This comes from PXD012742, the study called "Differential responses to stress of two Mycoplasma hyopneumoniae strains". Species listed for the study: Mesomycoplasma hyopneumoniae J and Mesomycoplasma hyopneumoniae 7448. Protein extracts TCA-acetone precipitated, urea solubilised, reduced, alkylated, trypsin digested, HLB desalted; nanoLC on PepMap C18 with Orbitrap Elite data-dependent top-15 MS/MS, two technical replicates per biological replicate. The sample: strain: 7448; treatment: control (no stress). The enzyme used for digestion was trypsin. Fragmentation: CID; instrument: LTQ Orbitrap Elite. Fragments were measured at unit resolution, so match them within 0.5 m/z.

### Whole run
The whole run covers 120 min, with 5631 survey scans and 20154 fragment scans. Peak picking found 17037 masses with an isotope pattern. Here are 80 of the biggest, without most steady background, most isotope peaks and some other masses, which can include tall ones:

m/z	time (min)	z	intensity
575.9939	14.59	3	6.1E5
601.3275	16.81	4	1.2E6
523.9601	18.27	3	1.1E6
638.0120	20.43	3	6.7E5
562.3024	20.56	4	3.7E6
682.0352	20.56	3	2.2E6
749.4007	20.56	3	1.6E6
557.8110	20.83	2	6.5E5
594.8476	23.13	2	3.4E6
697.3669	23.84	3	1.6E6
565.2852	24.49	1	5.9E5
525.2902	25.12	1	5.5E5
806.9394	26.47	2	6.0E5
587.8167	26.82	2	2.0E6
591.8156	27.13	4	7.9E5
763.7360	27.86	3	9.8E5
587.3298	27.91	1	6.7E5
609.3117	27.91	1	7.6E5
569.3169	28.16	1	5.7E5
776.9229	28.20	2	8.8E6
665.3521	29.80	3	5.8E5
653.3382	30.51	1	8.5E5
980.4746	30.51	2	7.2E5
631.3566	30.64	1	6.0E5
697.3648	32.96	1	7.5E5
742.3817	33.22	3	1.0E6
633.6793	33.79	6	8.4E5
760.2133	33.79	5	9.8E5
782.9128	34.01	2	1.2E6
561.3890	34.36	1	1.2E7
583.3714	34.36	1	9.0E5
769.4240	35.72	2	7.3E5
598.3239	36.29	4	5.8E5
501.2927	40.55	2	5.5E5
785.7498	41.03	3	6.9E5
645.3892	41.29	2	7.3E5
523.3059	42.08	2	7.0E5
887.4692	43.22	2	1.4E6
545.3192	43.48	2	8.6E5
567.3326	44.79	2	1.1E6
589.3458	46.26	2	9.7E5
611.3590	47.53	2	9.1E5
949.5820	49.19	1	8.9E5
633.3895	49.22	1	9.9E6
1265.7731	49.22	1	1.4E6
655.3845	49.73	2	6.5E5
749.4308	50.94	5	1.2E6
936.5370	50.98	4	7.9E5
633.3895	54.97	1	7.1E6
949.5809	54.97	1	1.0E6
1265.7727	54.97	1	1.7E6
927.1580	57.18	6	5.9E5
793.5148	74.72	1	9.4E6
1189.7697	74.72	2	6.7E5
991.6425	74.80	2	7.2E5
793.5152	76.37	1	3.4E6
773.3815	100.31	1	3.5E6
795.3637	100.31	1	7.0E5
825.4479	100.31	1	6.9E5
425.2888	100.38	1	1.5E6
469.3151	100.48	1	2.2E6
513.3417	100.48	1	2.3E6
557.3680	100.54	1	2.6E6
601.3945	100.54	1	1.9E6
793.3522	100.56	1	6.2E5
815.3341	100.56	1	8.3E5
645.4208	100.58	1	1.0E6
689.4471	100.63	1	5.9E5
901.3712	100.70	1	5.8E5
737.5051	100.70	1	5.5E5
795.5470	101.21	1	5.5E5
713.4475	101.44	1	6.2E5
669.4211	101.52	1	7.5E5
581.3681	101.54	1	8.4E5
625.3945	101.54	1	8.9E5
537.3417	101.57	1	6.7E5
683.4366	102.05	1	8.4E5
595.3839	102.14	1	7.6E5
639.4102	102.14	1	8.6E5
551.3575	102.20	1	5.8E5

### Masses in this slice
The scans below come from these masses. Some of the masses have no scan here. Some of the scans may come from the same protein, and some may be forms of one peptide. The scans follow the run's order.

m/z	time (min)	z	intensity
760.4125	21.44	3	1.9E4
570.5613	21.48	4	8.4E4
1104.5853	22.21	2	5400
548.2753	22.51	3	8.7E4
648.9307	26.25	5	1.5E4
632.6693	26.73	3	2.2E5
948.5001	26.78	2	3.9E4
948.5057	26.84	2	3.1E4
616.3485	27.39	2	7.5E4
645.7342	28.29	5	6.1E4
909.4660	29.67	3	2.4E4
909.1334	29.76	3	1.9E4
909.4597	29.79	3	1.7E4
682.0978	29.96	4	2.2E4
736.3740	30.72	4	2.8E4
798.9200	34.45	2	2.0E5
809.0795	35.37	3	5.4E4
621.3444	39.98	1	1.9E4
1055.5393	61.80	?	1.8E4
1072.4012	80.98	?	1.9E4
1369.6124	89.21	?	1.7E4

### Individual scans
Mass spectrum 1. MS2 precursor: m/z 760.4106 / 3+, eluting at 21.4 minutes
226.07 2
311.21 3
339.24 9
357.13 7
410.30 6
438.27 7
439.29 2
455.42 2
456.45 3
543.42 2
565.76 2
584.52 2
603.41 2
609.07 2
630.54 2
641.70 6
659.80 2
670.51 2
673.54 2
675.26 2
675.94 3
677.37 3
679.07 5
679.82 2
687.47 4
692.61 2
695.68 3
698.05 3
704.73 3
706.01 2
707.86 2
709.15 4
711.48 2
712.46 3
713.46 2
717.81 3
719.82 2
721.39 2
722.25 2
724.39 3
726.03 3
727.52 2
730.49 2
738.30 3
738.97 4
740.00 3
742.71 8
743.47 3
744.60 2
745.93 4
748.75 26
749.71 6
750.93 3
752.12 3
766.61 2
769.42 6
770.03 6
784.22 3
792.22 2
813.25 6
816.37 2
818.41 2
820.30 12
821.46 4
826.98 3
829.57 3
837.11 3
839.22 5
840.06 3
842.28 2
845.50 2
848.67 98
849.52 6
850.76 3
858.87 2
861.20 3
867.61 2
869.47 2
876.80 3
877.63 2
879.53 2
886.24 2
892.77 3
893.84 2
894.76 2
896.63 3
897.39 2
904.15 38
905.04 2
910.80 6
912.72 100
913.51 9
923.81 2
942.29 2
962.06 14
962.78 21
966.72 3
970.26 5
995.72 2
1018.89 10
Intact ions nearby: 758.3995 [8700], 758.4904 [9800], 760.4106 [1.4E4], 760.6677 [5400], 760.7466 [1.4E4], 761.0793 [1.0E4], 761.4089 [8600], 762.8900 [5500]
What it could be: {"ENLVQGTPTSLFYKNGKQVR": "90%"}
Peak annotations: 829.57 -> y7+, 820.30 -> y14++, 848.67 -> y15++, 912.72 -> y16++, 962.06 -> y17++, 1018.89 -> y18++, 456.45 -> b4+, 742.71 -> b7+, 339.24 -> b3-H2O+

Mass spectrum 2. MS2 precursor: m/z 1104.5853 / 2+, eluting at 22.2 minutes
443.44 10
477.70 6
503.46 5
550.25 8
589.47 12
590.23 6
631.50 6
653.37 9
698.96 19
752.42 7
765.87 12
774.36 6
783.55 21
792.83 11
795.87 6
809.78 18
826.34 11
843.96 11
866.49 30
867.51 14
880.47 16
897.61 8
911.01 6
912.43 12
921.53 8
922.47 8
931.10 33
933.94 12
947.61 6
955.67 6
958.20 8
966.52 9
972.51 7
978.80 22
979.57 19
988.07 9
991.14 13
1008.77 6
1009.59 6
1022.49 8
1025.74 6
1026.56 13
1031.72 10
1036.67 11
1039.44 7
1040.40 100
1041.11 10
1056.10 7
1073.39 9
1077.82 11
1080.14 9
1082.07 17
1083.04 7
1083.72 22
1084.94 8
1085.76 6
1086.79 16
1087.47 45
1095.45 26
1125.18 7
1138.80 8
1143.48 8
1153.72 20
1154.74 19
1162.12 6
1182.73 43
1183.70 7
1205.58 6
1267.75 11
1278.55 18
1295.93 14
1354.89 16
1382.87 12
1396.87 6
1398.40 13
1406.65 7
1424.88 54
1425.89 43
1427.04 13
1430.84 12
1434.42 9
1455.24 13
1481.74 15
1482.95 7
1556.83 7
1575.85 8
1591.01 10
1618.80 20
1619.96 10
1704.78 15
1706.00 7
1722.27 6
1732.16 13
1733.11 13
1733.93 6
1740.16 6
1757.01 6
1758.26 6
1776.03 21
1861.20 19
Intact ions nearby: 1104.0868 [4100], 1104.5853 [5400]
What it could be: {"RFEGYVTTEVLEGHLKNSK selected as M+1": "95%"}
Peak annotations: 589.47 -> y5+, 783.55 -> y7+, 1025.74 -> y9+, 1354.89 -> y12+, 653.37 -> b5+, 752.42 -> b6+, 1083.72 -> b9+, 1182.73 -> b10+, 1295.93 -> b11+, 1424.88 -> b12+, 1481.74 -> b13+, 1618.80 -> b14+, 1008.77 -> y9-NH3+, 1757.01 -> y16-H2O+, 1396.87 -> a12+, 1095.45 -> parent-H2O++, 1183.70 -> b10+ isotope, 1425.89 -> b12+ isotope, 1619.96 -> b14+ isotope

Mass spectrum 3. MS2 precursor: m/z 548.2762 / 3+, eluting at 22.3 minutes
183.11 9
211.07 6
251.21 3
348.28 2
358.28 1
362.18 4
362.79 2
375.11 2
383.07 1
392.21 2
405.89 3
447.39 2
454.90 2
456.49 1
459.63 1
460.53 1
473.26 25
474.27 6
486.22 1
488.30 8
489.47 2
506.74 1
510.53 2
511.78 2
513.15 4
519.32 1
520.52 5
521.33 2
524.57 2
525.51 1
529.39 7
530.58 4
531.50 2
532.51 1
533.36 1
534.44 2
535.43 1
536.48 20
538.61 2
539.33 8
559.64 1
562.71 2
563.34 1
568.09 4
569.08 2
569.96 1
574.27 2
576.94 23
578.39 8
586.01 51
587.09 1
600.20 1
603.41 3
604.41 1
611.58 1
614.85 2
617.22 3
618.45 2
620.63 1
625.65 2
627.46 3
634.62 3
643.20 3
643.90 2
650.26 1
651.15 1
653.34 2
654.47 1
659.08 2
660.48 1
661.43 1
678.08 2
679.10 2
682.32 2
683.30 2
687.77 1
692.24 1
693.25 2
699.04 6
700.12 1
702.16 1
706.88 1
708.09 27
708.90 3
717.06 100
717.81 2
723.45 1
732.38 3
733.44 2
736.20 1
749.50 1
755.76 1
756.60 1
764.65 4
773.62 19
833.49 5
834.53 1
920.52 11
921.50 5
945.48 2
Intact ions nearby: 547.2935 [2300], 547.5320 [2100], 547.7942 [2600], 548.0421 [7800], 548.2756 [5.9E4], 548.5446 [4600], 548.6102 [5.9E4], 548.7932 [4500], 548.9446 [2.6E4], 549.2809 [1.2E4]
What it could be: {"PIFDIHSTEDINNK": "99%"}
Peak annotations: 375.11 -> y3+, 488.30 -> y4+, 603.41 -> y5+, 732.38 -> y6+, 833.49 -> y7+, 920.52 -> y8+, 529.39 -> y9++, 586.01 -> y10++, 717.06 -> y12++, 773.62 -> y13++, 211.07 -> b2+, 473.26 -> b4+, 405.89 -> b7++, 578.39 -> b10++, 576.94 -> y10-H2O++, 708.09 -> y12-H2O++, 183.11 -> a2+, 474.27 -> b4+ isotope, 489.47 -> y4+ isotope, 604.41 -> y5+ isotope, 733.44 -> y6+ isotope, 834.53 -> y7+ isotope, 921.50 -> y8+ isotope

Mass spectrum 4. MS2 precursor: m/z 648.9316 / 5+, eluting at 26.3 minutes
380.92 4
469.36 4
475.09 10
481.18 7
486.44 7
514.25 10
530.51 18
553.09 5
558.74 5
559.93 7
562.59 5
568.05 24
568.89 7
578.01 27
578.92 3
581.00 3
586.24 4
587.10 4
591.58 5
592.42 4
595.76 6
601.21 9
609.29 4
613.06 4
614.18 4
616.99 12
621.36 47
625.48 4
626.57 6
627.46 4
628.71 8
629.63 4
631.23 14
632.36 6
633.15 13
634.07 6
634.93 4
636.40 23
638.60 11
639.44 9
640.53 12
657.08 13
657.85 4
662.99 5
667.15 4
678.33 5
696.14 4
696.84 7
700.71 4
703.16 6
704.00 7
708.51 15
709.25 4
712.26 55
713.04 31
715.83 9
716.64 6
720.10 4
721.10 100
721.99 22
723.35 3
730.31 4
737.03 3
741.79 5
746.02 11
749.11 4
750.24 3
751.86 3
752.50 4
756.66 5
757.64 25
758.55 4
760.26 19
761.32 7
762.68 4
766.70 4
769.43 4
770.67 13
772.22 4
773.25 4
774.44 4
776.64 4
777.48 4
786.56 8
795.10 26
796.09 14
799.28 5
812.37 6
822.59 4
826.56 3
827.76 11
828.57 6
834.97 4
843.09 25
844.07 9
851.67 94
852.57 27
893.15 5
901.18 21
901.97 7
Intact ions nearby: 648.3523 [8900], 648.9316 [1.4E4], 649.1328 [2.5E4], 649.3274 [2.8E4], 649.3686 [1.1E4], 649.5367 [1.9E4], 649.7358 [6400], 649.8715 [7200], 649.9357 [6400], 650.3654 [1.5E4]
What it could be: {"M[Oxidation]NVRENPNFARENLVQGTPTSLFYKNGK": "99%"}
Peak annotations: 609.29 -> y5+, 578.01 -> y10++, 721.10 -> y13++, 770.67 -> y14++, 514.25 -> y14+++, 757.64 -> y20+++, 760.26 -> b6+, 795.10 -> b13++, 851.67 -> b14++, 901.18 -> b15++, 601.21 -> b15+++, 761.32 -> b6+ isotope

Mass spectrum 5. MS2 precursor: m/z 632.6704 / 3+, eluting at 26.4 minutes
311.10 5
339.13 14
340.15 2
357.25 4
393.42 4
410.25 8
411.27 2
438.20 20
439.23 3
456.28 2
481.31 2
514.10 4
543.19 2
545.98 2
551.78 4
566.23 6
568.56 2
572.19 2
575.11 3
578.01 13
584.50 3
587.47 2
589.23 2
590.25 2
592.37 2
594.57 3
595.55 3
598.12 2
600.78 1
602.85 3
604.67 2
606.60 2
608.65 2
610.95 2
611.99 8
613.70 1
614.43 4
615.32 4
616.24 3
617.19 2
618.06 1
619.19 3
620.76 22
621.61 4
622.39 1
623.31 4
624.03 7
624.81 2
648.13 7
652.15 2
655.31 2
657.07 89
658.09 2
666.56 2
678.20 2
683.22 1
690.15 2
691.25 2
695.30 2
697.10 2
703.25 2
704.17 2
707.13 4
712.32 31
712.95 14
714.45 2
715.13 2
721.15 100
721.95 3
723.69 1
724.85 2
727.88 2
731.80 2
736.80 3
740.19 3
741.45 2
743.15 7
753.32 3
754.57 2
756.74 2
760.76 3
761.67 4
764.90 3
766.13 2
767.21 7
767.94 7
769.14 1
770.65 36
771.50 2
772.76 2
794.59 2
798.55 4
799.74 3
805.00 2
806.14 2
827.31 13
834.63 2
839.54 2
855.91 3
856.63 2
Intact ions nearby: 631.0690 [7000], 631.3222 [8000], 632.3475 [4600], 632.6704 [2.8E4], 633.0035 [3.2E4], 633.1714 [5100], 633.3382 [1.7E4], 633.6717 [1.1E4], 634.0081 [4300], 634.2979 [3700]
Against scan 1, the neutral mass is about 383.22 Da lighter. The peaks in common include that scan's b4+. Moved by the same mass, divided by the ion's charge: scan 1's y15++ to 657.07 (y12++ here), y16++ to 721.15 (y13++ here), y17++ to 770.65 (y14++ here), y18++ to 827.31 (y15++ here).
What it could be: {"ENLVQGTPTSLFYKNGK": "90%"}
Peak annotations: 578.01 -> y10++, 657.07 -> y12++, 721.15 -> y13++, 770.65 -> y14++, 827.31 -> y15++, 357.25 -> b3+, 456.28 -> b4+, 339.13 -> b3-H2O+, 438.20 -> b4-H2O+ or y12+++

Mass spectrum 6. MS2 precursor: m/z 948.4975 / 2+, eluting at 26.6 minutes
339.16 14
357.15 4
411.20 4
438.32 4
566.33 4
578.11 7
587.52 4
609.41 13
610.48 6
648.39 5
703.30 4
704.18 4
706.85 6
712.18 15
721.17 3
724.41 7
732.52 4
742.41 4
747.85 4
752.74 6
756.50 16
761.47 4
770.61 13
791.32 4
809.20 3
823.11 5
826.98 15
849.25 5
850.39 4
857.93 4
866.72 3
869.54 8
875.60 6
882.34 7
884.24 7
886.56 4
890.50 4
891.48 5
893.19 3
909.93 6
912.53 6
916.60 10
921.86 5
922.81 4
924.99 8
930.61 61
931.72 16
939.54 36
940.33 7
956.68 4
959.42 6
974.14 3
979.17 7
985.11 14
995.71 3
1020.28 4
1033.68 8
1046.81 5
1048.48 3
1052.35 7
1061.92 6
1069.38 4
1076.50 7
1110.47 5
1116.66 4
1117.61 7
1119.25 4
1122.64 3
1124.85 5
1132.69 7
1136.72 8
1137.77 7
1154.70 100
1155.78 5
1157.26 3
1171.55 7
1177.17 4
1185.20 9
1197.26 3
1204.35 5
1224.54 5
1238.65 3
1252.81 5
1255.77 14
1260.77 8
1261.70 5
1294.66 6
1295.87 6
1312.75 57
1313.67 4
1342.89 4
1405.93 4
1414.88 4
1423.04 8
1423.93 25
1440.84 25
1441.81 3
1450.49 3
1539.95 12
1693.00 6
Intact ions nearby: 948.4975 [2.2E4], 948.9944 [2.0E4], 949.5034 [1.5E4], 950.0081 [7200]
Against scan 1, the neutral mass is about 383.23 Da lighter. Recurring here: scan 1's b7+. Shifted by that mass, divided by the ion's charge: that scan's y17++ to 770.61 (y14++ here), y18++ to 826.98 (y15++ here).
What it could be: {"ENLVQGTPTSLFYKNGK": "99%"}
Peak annotations: 609.41 -> y5+, 756.50 -> y6+, 869.54 -> y7+, 956.68 -> y8+, 1154.70 -> y10+, 1255.77 -> y11+, 1312.75 -> y12+, 1440.84 -> y13+, 1539.95 -> y14+, 770.61 -> y14++, 826.98 -> y15++, 742.41 -> b7+, 1693.00 -> b15+, 1136.72 -> y10-H2O+, 712.18 -> y13-H2O++, 339.16 -> b3-H2O+, 438.32 -> b4-H2O+, 566.33 -> b5-H2O+, 724.41 -> b7-H2O+, 1122.64 -> b11-H2O+, 912.53 -> a9+, 939.54 -> parent-H2O++, 610.48 -> y5+ isotope, 1155.78 -> y10+ isotope, 1313.67 -> y12+ isotope, 1441.81 -> y13+ isotope

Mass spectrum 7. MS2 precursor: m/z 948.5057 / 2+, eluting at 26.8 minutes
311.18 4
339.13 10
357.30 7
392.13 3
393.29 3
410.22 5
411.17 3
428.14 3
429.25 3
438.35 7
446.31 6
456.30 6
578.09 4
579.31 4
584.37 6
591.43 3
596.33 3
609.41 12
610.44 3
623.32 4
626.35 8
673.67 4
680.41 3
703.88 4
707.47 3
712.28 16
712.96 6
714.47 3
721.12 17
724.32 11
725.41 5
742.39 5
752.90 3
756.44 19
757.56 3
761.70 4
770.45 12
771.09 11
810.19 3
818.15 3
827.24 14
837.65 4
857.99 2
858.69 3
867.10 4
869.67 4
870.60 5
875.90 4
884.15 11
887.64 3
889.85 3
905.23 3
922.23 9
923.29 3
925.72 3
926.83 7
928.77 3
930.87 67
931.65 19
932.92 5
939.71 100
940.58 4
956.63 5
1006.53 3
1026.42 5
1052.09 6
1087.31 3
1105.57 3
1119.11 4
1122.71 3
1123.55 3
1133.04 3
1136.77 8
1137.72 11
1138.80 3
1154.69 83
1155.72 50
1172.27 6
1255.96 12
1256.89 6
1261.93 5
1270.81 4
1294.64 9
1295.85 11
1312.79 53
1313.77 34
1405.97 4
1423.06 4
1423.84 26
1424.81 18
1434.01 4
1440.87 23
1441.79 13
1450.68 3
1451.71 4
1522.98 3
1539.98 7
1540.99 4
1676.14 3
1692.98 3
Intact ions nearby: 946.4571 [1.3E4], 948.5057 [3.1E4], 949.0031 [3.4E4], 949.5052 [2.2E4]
Same neutral mass as scan 5, in a different charge state and at about the same time. Shared peaks include that scan's b3+, b4+, y13++, y14++ and y15++.
What it could be: {"ENLVQGTPTSLFYKNGK": "99%"}
Peak annotations: 446.31 -> y4+, 609.41 -> y5+, 756.44 -> y6+, 869.67 -> y7+, 956.63 -> y8+, 1154.69 -> y10+, 1312.79 -> y12+, 1440.87 -> y13+, 721.12 -> y13++, 1539.98 -> y14+, 770.45 -> y14++, 827.24 -> y15++, 884.15 -> y16++, 357.30 -> b3+, 456.30 -> b4+, 584.37 -> b5+, 742.39 -> b7+, 1692.98 -> b15+, 591.43 -> y5-H2O+, 1136.77 -> y10-H2O+, 1137.72 -> y10-NH3+, 1423.84 -> y13-NH3+, 339.13 -> b3-H2O+, 438.35 -> b4-H2O+, 623.32 -> b6-H2O+, 724.32 -> b7-H2O+, 1122.71 -> b11-H2O+, 714.47 -> a7+, 939.71 -> parent-H2O++, 610.44 -> y5+ isotope, 757.56 -> y6+ isotope, 1138.80 -> y10-NH3+ isotope, 1155.72 -> y10+ isotope, 1313.77 -> y12+ isotope, 1424.81 -> y13-NH3+ isotope, 1441.79 -> y13+ isotope, 1540.99 -> y14+ isotope

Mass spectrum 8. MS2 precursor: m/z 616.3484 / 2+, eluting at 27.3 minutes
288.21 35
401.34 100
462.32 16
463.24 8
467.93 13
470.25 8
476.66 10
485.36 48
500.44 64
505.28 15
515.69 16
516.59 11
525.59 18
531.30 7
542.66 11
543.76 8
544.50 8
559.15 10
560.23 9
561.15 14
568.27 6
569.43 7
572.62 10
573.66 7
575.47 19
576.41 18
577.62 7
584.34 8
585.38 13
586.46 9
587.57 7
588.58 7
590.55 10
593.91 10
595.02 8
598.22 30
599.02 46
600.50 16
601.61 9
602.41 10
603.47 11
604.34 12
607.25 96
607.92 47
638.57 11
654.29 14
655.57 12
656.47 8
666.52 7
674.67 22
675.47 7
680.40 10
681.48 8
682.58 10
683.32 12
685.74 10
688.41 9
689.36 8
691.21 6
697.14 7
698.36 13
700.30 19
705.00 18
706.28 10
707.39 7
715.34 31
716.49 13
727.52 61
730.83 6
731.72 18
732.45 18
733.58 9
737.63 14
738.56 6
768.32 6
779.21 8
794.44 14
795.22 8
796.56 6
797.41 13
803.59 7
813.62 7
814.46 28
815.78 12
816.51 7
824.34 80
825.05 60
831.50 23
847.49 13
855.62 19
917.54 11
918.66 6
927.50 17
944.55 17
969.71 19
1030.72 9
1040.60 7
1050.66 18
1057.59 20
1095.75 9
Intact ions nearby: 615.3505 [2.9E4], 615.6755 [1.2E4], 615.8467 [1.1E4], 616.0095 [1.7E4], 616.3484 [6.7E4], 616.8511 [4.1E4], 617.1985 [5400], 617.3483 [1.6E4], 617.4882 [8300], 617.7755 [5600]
What it could be: {"FDNQNLVIIR": "99%"}
Peak annotations: 288.21 -> y2+, 401.34 -> y3+, 500.44 -> y4+, 727.52 -> y6+, 855.62 -> y7+, 969.71 -> y8+, 485.36 -> y8++, 505.28 -> b4+, 732.45 -> b6+, 831.50 -> b7+, 944.55 -> b8+, 1057.59 -> b9+, 715.34 -> b6-NH3+, 814.46 -> b7-NH3+, 927.50 -> b8-NH3+, 1040.60 -> b9-NH3+, 607.25 -> parent-H2O++, 716.49 -> b6-NH3+ isotope, 733.58 -> b6+ isotope

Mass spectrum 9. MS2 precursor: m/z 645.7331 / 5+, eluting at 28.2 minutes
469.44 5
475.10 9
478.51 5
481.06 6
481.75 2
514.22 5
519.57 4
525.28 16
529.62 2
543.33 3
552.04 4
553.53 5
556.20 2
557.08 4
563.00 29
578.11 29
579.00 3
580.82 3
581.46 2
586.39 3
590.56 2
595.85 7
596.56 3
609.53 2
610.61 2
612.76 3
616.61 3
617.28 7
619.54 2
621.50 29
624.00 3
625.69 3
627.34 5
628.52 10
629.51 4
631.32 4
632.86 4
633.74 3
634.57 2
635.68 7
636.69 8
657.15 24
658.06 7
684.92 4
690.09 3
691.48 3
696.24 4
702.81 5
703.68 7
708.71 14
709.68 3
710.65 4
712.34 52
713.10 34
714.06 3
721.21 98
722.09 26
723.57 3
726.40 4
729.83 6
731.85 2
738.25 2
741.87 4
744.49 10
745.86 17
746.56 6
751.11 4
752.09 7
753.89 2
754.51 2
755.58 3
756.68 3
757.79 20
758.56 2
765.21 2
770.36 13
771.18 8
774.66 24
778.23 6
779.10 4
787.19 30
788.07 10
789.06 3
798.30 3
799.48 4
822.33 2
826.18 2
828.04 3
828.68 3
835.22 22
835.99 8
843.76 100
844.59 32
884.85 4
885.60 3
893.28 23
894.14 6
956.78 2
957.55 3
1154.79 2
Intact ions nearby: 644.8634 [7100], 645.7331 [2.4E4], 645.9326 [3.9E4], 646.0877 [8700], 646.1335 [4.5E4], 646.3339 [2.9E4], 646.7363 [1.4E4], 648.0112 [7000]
Relative to scan 4, this peptide measures about 15.99 Da lighter. Recurring here: scan 4's y10++, y13++, y14++ and y20+++. Moved by the same mass, divided by the ion's charge: scan 4's b6+ to 744.49, b13++ to 787.19, b14++ to 843.76, b15++ to 893.28.
What it could be: {"MNVRENPNFARENLVQGTPTSLFYKNGK": "99%"}
Peak annotations: 578.11 -> y10++, 628.52 -> y11++, 721.21 -> y13++, 770.36 -> y14++, 708.71 -> y19+++, 757.79 -> y20+++, 744.49 -> b6+, 787.19 -> b13++, 843.76 -> b14++, 563.00 -> b14+++, 893.28 -> b15++

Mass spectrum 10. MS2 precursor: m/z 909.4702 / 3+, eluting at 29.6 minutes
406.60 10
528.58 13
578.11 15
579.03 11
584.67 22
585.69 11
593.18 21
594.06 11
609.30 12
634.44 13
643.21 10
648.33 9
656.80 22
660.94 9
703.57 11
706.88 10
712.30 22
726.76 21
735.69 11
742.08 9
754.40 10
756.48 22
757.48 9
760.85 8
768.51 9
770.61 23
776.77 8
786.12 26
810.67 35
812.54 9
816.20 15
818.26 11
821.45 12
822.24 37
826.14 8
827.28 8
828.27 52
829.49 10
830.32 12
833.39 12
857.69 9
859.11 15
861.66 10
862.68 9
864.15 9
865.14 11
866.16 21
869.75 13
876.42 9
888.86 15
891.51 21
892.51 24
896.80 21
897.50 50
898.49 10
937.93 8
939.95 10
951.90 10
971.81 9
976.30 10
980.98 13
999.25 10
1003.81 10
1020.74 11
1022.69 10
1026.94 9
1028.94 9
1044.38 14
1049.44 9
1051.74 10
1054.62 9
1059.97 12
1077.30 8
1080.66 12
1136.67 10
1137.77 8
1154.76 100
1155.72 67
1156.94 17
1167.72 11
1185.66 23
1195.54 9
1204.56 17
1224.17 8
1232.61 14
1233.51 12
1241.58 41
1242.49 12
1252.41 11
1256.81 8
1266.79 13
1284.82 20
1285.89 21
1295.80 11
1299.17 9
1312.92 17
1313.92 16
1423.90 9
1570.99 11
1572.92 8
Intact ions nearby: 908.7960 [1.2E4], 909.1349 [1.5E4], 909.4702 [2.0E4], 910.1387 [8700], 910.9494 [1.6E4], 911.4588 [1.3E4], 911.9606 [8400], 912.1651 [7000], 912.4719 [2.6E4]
What it could be: {"ENPNFARENLVQGTPTSLFYKNGK selected as M+2": "80%", "ENPNFARENLVQ[Deamidated]GTPTSLFYKNGK selected as M+1": "15%"}
A deamidated peptide is hard to tell from a heavier isotope of the unmodified one.
Peak annotations for the first candidate: 609.30 -> y5+, 756.48 -> y6+, 869.75 -> y7+, 1154.76 -> y10+, 578.11 -> y10++, 770.61 -> y14++, 827.28 -> y15++, 1026.94 -> y18++, 1241.58 -> y22++, 1185.66 -> b10+, 1284.82 -> b11+, 706.88 -> b12++, 735.69 -> b13++, 786.12 -> b14++, 1136.67 -> y10-H2O+, 1054.62 -> b9-H2O+, 1266.79 -> b11-H2O+, 1256.81 -> a11+, 757.48 -> y6+ isotope, 1137.77 -> y10-H2O+ isotope, 1155.72 -> y10+ isotope

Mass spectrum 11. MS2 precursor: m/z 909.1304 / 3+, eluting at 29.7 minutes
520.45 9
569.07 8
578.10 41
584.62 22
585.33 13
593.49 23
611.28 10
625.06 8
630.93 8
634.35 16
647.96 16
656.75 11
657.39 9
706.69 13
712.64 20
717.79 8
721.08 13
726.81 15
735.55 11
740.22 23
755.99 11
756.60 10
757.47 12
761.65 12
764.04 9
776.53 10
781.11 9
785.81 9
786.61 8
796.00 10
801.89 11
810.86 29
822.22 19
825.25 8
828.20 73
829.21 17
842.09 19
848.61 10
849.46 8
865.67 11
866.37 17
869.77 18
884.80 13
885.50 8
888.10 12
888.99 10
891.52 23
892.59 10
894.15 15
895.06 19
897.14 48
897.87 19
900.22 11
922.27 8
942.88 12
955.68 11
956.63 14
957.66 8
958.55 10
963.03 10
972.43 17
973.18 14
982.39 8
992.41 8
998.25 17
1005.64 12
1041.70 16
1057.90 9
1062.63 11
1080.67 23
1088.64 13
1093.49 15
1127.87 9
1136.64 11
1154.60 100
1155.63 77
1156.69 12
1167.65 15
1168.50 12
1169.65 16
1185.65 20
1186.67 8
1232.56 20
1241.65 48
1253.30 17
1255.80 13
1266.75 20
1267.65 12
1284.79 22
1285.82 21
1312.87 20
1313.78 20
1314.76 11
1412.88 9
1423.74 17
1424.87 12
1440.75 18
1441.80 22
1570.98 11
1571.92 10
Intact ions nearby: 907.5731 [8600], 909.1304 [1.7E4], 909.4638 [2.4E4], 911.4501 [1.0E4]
What it could be: {"ENPNFARENLVQGTPTSLFYKN[Deamidated]GK": "65%", "ENPNFARENLVQ[Deamidated]GTPTSLFYKNGK": "10%", "anything else": "25%"}
The site of the modification is ambiguous.
Peak annotations for the first candidate: 757.47 -> y6+, 1155.63 -> y10+, 657.39 -> y12++, 1441.80 -> y13+, 1062.63 -> y19++, 1241.65 -> y22++, 958.55 -> b8+, 1185.65 -> b10+, 1284.79 -> b11+, 735.55 -> b13++, 585.33 -> b5-NH3+, 1167.65 -> b10-H2O+, 1156.69 -> y10+ isotope, 1168.50 -> b10-H2O+ isotope, 1186.67 -> b10+ isotope, 1285.82 -> b11+ isotope

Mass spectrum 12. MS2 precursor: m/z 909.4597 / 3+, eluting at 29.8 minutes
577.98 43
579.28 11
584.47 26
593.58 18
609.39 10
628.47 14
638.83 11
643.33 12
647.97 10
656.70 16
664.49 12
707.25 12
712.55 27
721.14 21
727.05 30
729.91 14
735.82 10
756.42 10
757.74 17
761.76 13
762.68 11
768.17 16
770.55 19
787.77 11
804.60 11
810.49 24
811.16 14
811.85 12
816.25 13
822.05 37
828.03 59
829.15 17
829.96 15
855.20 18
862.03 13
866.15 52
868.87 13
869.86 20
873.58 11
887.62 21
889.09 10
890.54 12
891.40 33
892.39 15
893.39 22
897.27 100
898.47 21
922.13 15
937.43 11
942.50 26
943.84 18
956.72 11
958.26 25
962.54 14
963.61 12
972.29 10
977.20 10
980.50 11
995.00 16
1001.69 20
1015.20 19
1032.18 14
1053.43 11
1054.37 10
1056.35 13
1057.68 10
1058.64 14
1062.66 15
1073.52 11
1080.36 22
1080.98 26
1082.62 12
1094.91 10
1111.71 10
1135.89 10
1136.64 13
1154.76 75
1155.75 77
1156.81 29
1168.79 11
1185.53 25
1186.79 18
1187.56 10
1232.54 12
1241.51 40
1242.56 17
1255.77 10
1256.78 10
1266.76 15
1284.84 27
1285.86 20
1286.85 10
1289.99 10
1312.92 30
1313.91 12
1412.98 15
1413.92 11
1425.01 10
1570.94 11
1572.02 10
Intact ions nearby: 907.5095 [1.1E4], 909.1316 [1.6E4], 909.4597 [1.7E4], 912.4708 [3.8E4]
What it could be: {"ENPNFAREN[Deamidated]LVQGTPTSLFYKNGK selected as M+1": "65%", "ENPN[Deamidated]FARENLVQGTPTSLFYKNGK selected as M+1": "10%", "EN[Deamidated]PNFARENLVQGTPTSLFYKNGK selected as M+1": "5%", "ENPNFARENLVQ[Deamidated]GTPTSLFYKNGK selected as M+1": "5%"}
Peak annotations for the first candidate: 609.39 -> y5+, 756.42 -> y6+, 956.72 -> y8+, 1057.68 -> y9+, 1154.76 -> y10+, 577.98 -> y10++, 1255.77 -> y11+, 1312.92 -> y12+, 721.14 -> y13++, 770.55 -> y14++, 1062.66 -> y19++, 1241.51 -> y22++, 866.15 -> y23+++, 1073.52 -> b9+, 1186.79 -> b10+, 727.05 -> b13-H2O++, 1256.78 -> y11+ isotope, 1313.91 -> y12+ isotope

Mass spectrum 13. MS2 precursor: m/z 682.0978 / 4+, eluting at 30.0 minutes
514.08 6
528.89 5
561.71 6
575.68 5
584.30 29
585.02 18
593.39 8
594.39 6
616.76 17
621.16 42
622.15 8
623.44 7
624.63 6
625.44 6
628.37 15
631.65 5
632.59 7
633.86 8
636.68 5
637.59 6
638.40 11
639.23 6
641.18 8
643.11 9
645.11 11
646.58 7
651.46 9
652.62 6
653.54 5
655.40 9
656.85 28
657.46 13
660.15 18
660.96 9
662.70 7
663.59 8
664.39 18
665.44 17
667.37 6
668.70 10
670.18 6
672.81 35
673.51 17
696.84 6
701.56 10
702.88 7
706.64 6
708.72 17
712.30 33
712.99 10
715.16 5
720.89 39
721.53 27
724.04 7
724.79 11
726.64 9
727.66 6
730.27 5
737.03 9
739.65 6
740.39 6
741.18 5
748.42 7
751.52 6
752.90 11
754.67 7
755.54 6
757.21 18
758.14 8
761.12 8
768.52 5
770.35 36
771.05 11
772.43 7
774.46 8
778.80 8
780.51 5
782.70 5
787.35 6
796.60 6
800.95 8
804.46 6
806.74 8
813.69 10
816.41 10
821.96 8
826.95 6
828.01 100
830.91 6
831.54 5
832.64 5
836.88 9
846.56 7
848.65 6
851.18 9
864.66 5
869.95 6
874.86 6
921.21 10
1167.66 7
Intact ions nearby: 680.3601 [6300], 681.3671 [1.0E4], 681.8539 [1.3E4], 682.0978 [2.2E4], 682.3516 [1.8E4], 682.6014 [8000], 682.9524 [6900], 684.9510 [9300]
What it could be: {"ENPNFARENLVQGTPTSLFYKNGK selected as M+1": "60%", "ENPNFARENLVQGTPTSLFYKN[Deamidated]GK": "20%", "ENPNFAREN[Deamidated]LVQGTPTSLFYKNGK": "10%"}
A deamidated peptide is hard to tell from a heavier isotope of the unmodified one.
Peak annotations for the first candidate: 628.37 -> y11++, 656.85 -> y12++, 720.89 -> y13++, 770.35 -> y14++, 708.72 -> y19+++, 828.01 -> y22+++, 593.39 -> b10++, 643.11 -> b11++

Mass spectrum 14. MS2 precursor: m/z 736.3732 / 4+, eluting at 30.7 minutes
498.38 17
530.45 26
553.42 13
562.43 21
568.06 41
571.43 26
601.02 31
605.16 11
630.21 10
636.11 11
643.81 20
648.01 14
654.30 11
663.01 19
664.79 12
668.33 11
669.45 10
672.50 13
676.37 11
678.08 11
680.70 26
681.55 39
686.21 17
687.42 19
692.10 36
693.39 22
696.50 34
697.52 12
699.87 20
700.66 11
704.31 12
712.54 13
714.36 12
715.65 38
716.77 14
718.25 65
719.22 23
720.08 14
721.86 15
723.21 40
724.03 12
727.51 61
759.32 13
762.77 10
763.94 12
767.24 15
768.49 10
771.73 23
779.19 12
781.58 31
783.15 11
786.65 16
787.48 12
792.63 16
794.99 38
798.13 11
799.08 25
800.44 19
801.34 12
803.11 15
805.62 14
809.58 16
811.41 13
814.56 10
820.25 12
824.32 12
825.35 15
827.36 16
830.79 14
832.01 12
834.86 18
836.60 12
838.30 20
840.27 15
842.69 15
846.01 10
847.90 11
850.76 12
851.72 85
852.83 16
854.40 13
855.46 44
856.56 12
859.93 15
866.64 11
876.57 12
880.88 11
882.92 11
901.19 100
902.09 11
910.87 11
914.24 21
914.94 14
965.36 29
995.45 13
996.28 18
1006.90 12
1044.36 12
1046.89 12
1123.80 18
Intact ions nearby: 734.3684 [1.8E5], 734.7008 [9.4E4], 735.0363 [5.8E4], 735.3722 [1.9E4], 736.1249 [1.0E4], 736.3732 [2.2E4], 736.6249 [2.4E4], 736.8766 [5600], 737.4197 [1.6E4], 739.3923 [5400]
What it could be: no peptide assigned

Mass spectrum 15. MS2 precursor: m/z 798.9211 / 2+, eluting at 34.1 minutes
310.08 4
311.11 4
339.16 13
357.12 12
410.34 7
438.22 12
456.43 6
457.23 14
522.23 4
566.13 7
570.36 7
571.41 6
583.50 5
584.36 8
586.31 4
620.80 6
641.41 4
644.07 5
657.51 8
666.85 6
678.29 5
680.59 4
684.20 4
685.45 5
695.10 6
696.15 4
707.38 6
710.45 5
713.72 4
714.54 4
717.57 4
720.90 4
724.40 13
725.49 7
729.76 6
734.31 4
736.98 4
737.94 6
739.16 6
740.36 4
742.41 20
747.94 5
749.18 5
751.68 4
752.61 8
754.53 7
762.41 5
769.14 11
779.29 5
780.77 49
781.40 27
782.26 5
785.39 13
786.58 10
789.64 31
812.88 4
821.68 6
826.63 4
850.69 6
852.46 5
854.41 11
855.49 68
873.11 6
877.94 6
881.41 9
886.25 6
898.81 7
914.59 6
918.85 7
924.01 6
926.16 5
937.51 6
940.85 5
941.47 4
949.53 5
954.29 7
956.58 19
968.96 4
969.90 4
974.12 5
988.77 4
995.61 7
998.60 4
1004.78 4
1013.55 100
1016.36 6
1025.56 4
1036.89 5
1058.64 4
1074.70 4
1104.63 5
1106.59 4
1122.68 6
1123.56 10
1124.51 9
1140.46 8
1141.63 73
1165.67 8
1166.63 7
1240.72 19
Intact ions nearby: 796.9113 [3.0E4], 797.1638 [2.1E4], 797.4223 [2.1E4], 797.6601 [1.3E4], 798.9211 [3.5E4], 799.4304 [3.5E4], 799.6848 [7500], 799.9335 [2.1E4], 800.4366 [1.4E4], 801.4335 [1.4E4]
Compared with scan 6, this peptide measures about 299.15 Da lighter. Recurring here: that scan's b7+. Shifted by that mass: that scan's y6+ to 457.23 (y3+ here), y7+ to 570.36 (y4+ here), y8+ to 657.51 (y5+ here), y10+ to 855.49 (y7+ here), y11+ to 956.58 (y8+ here).
What it could be: {"ENLVQGTPTSLFYK": "99%"}
Peak annotations: 457.23 -> y3+, 570.36 -> y4+, 657.51 -> y5+, 855.49 -> y7+, 956.58 -> y8+, 1013.55 -> y9+, 1141.63 -> y10+, 1240.72 -> y11+, 357.12 -> b3+, 584.36 -> b5+, 641.41 -> b6+, 742.41 -> b7+, 995.61 -> y9-H2O+, 339.16 -> b3-H2O+, 438.22 -> b4-H2O+, 724.40 -> b7-H2O+, 1122.68 -> b11-H2O+, 1123.56 -> b11-NH3+ or y10-H2O+, 789.64 -> parent-H2O++, 725.49 -> b7-H2O+ isotope

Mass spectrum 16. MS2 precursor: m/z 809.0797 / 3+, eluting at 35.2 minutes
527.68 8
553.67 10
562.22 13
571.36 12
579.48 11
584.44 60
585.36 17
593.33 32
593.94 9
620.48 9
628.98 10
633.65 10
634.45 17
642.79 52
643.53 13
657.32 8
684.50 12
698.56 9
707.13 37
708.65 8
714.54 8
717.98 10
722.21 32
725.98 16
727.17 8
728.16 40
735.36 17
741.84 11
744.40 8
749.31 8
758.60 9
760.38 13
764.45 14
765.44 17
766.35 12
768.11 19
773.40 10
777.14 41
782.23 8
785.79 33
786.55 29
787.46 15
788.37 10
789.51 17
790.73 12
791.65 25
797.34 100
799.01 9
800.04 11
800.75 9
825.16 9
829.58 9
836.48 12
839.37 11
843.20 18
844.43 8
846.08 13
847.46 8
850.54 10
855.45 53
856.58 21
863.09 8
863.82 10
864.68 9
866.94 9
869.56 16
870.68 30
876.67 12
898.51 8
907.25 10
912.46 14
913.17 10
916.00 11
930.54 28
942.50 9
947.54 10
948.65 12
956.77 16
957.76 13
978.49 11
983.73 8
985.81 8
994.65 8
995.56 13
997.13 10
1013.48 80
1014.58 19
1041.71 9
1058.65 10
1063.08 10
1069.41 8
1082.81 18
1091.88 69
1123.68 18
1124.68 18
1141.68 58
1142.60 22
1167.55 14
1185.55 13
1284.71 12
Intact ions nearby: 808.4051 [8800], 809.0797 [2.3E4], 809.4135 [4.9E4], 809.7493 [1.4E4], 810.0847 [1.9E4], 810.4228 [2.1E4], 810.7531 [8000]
Relative to scan 15, the neutral mass is about 828.39 Da heavier. The peaks in common include scan 15's y5+, y7+, y9+ and y10+. Shifted by that mass: that scan's b3+ to 1185.55 (b10+ here).
What it could be: {"ENPNFARENLVQGTPTSLFYK": "99%"}
Peak annotations: 657.32 -> y5+, 855.45 -> y7+, 1013.48 -> y9+, 1141.68 -> y10+, 571.36 -> y10++, 799.01 -> y14++, 912.46 -> y16++, 1091.88 -> y19++, 728.16 -> y19+++, 1185.55 -> b10+, 593.33 -> b10++, 1284.71 -> b11+, 642.79 -> b11++, 707.13 -> b12++, 735.36 -> b13++, 785.79 -> b14++, 1058.65 -> b19++, 856.58 -> y7+ isotope, 1014.58 -> y9+ isotope, 1142.60 -> y10+ isotope

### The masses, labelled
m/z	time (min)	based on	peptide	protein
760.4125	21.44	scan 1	ENLVQGTPTSLFYKNGKQVR	Thioredoxin (Q4A7Y4)
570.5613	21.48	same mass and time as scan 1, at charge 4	ENLVQGTPTSLFYKNGKQVR	Thioredoxin (Q4A7Y4)
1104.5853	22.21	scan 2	RFEGYVTTEVLEGHLKNSK selected as M+1	Thioredoxin (Q4A7Y4)
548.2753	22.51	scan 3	PIFDIHSTEDINNK	Thioredoxin (Q4A7Y4)
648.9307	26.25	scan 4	M[Oxidation]NVRENPNFARENLVQGTPTSLFYKNGK	Thioredoxin (Q4A7Y4)
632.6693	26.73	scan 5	ENLVQGTPTSLFYKNGK	Thioredoxin (Q4A7Y4)
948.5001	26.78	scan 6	ENLVQGTPTSLFYKNGK	Thioredoxin (Q4A7Y4)
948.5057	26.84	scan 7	ENLVQGTPTSLFYKNGK	Thioredoxin (Q4A7Y4)
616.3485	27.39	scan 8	FDNQNLVIIR	Thioredoxin (Q4A7Y4)
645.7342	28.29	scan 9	MNVRENPNFARENLVQGTPTSLFYKNGK	Thioredoxin (Q4A7Y4)
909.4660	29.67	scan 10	ENPNFARENLVQGTPTSLFYKNGK selected as M+2 (uncertain)	Thioredoxin (Q4A7Y4)
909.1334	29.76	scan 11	ENPNFARENLVQGTPTSLFYKN[Deamidated]GK (uncertain)	Thioredoxin (Q4A7Y4), if the peptide is right
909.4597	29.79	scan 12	ENPNFAREN[Deamidated]LVQGTPTSLFYKNGK selected as M+1 (uncertain)	Thioredoxin (Q4A7Y4)
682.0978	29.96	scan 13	ENPNFARENLVQGTPTSLFYKNGK selected as M+1 (uncertain)	Thioredoxin (Q4A7Y4)
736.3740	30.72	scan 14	not assigned	-
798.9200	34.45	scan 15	ENLVQGTPTSLFYK	Thioredoxin (Q4A7Y4)
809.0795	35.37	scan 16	ENPNFARENLVQGTPTSLFYK	Thioredoxin (Q4A7Y4)
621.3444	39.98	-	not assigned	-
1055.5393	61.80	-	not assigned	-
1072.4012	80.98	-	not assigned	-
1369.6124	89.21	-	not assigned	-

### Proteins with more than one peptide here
- Scans 1, 2, 3, 4, 5, 6, 7, 8, 9, 10, 12, 13, 15 and 16: 9 peptides of Thioredoxin (MHP7448_0384, Q4A7Y4). These scans cover residues 2-15 and 48-107 of its 110 residues. Scan 11 may belong here too.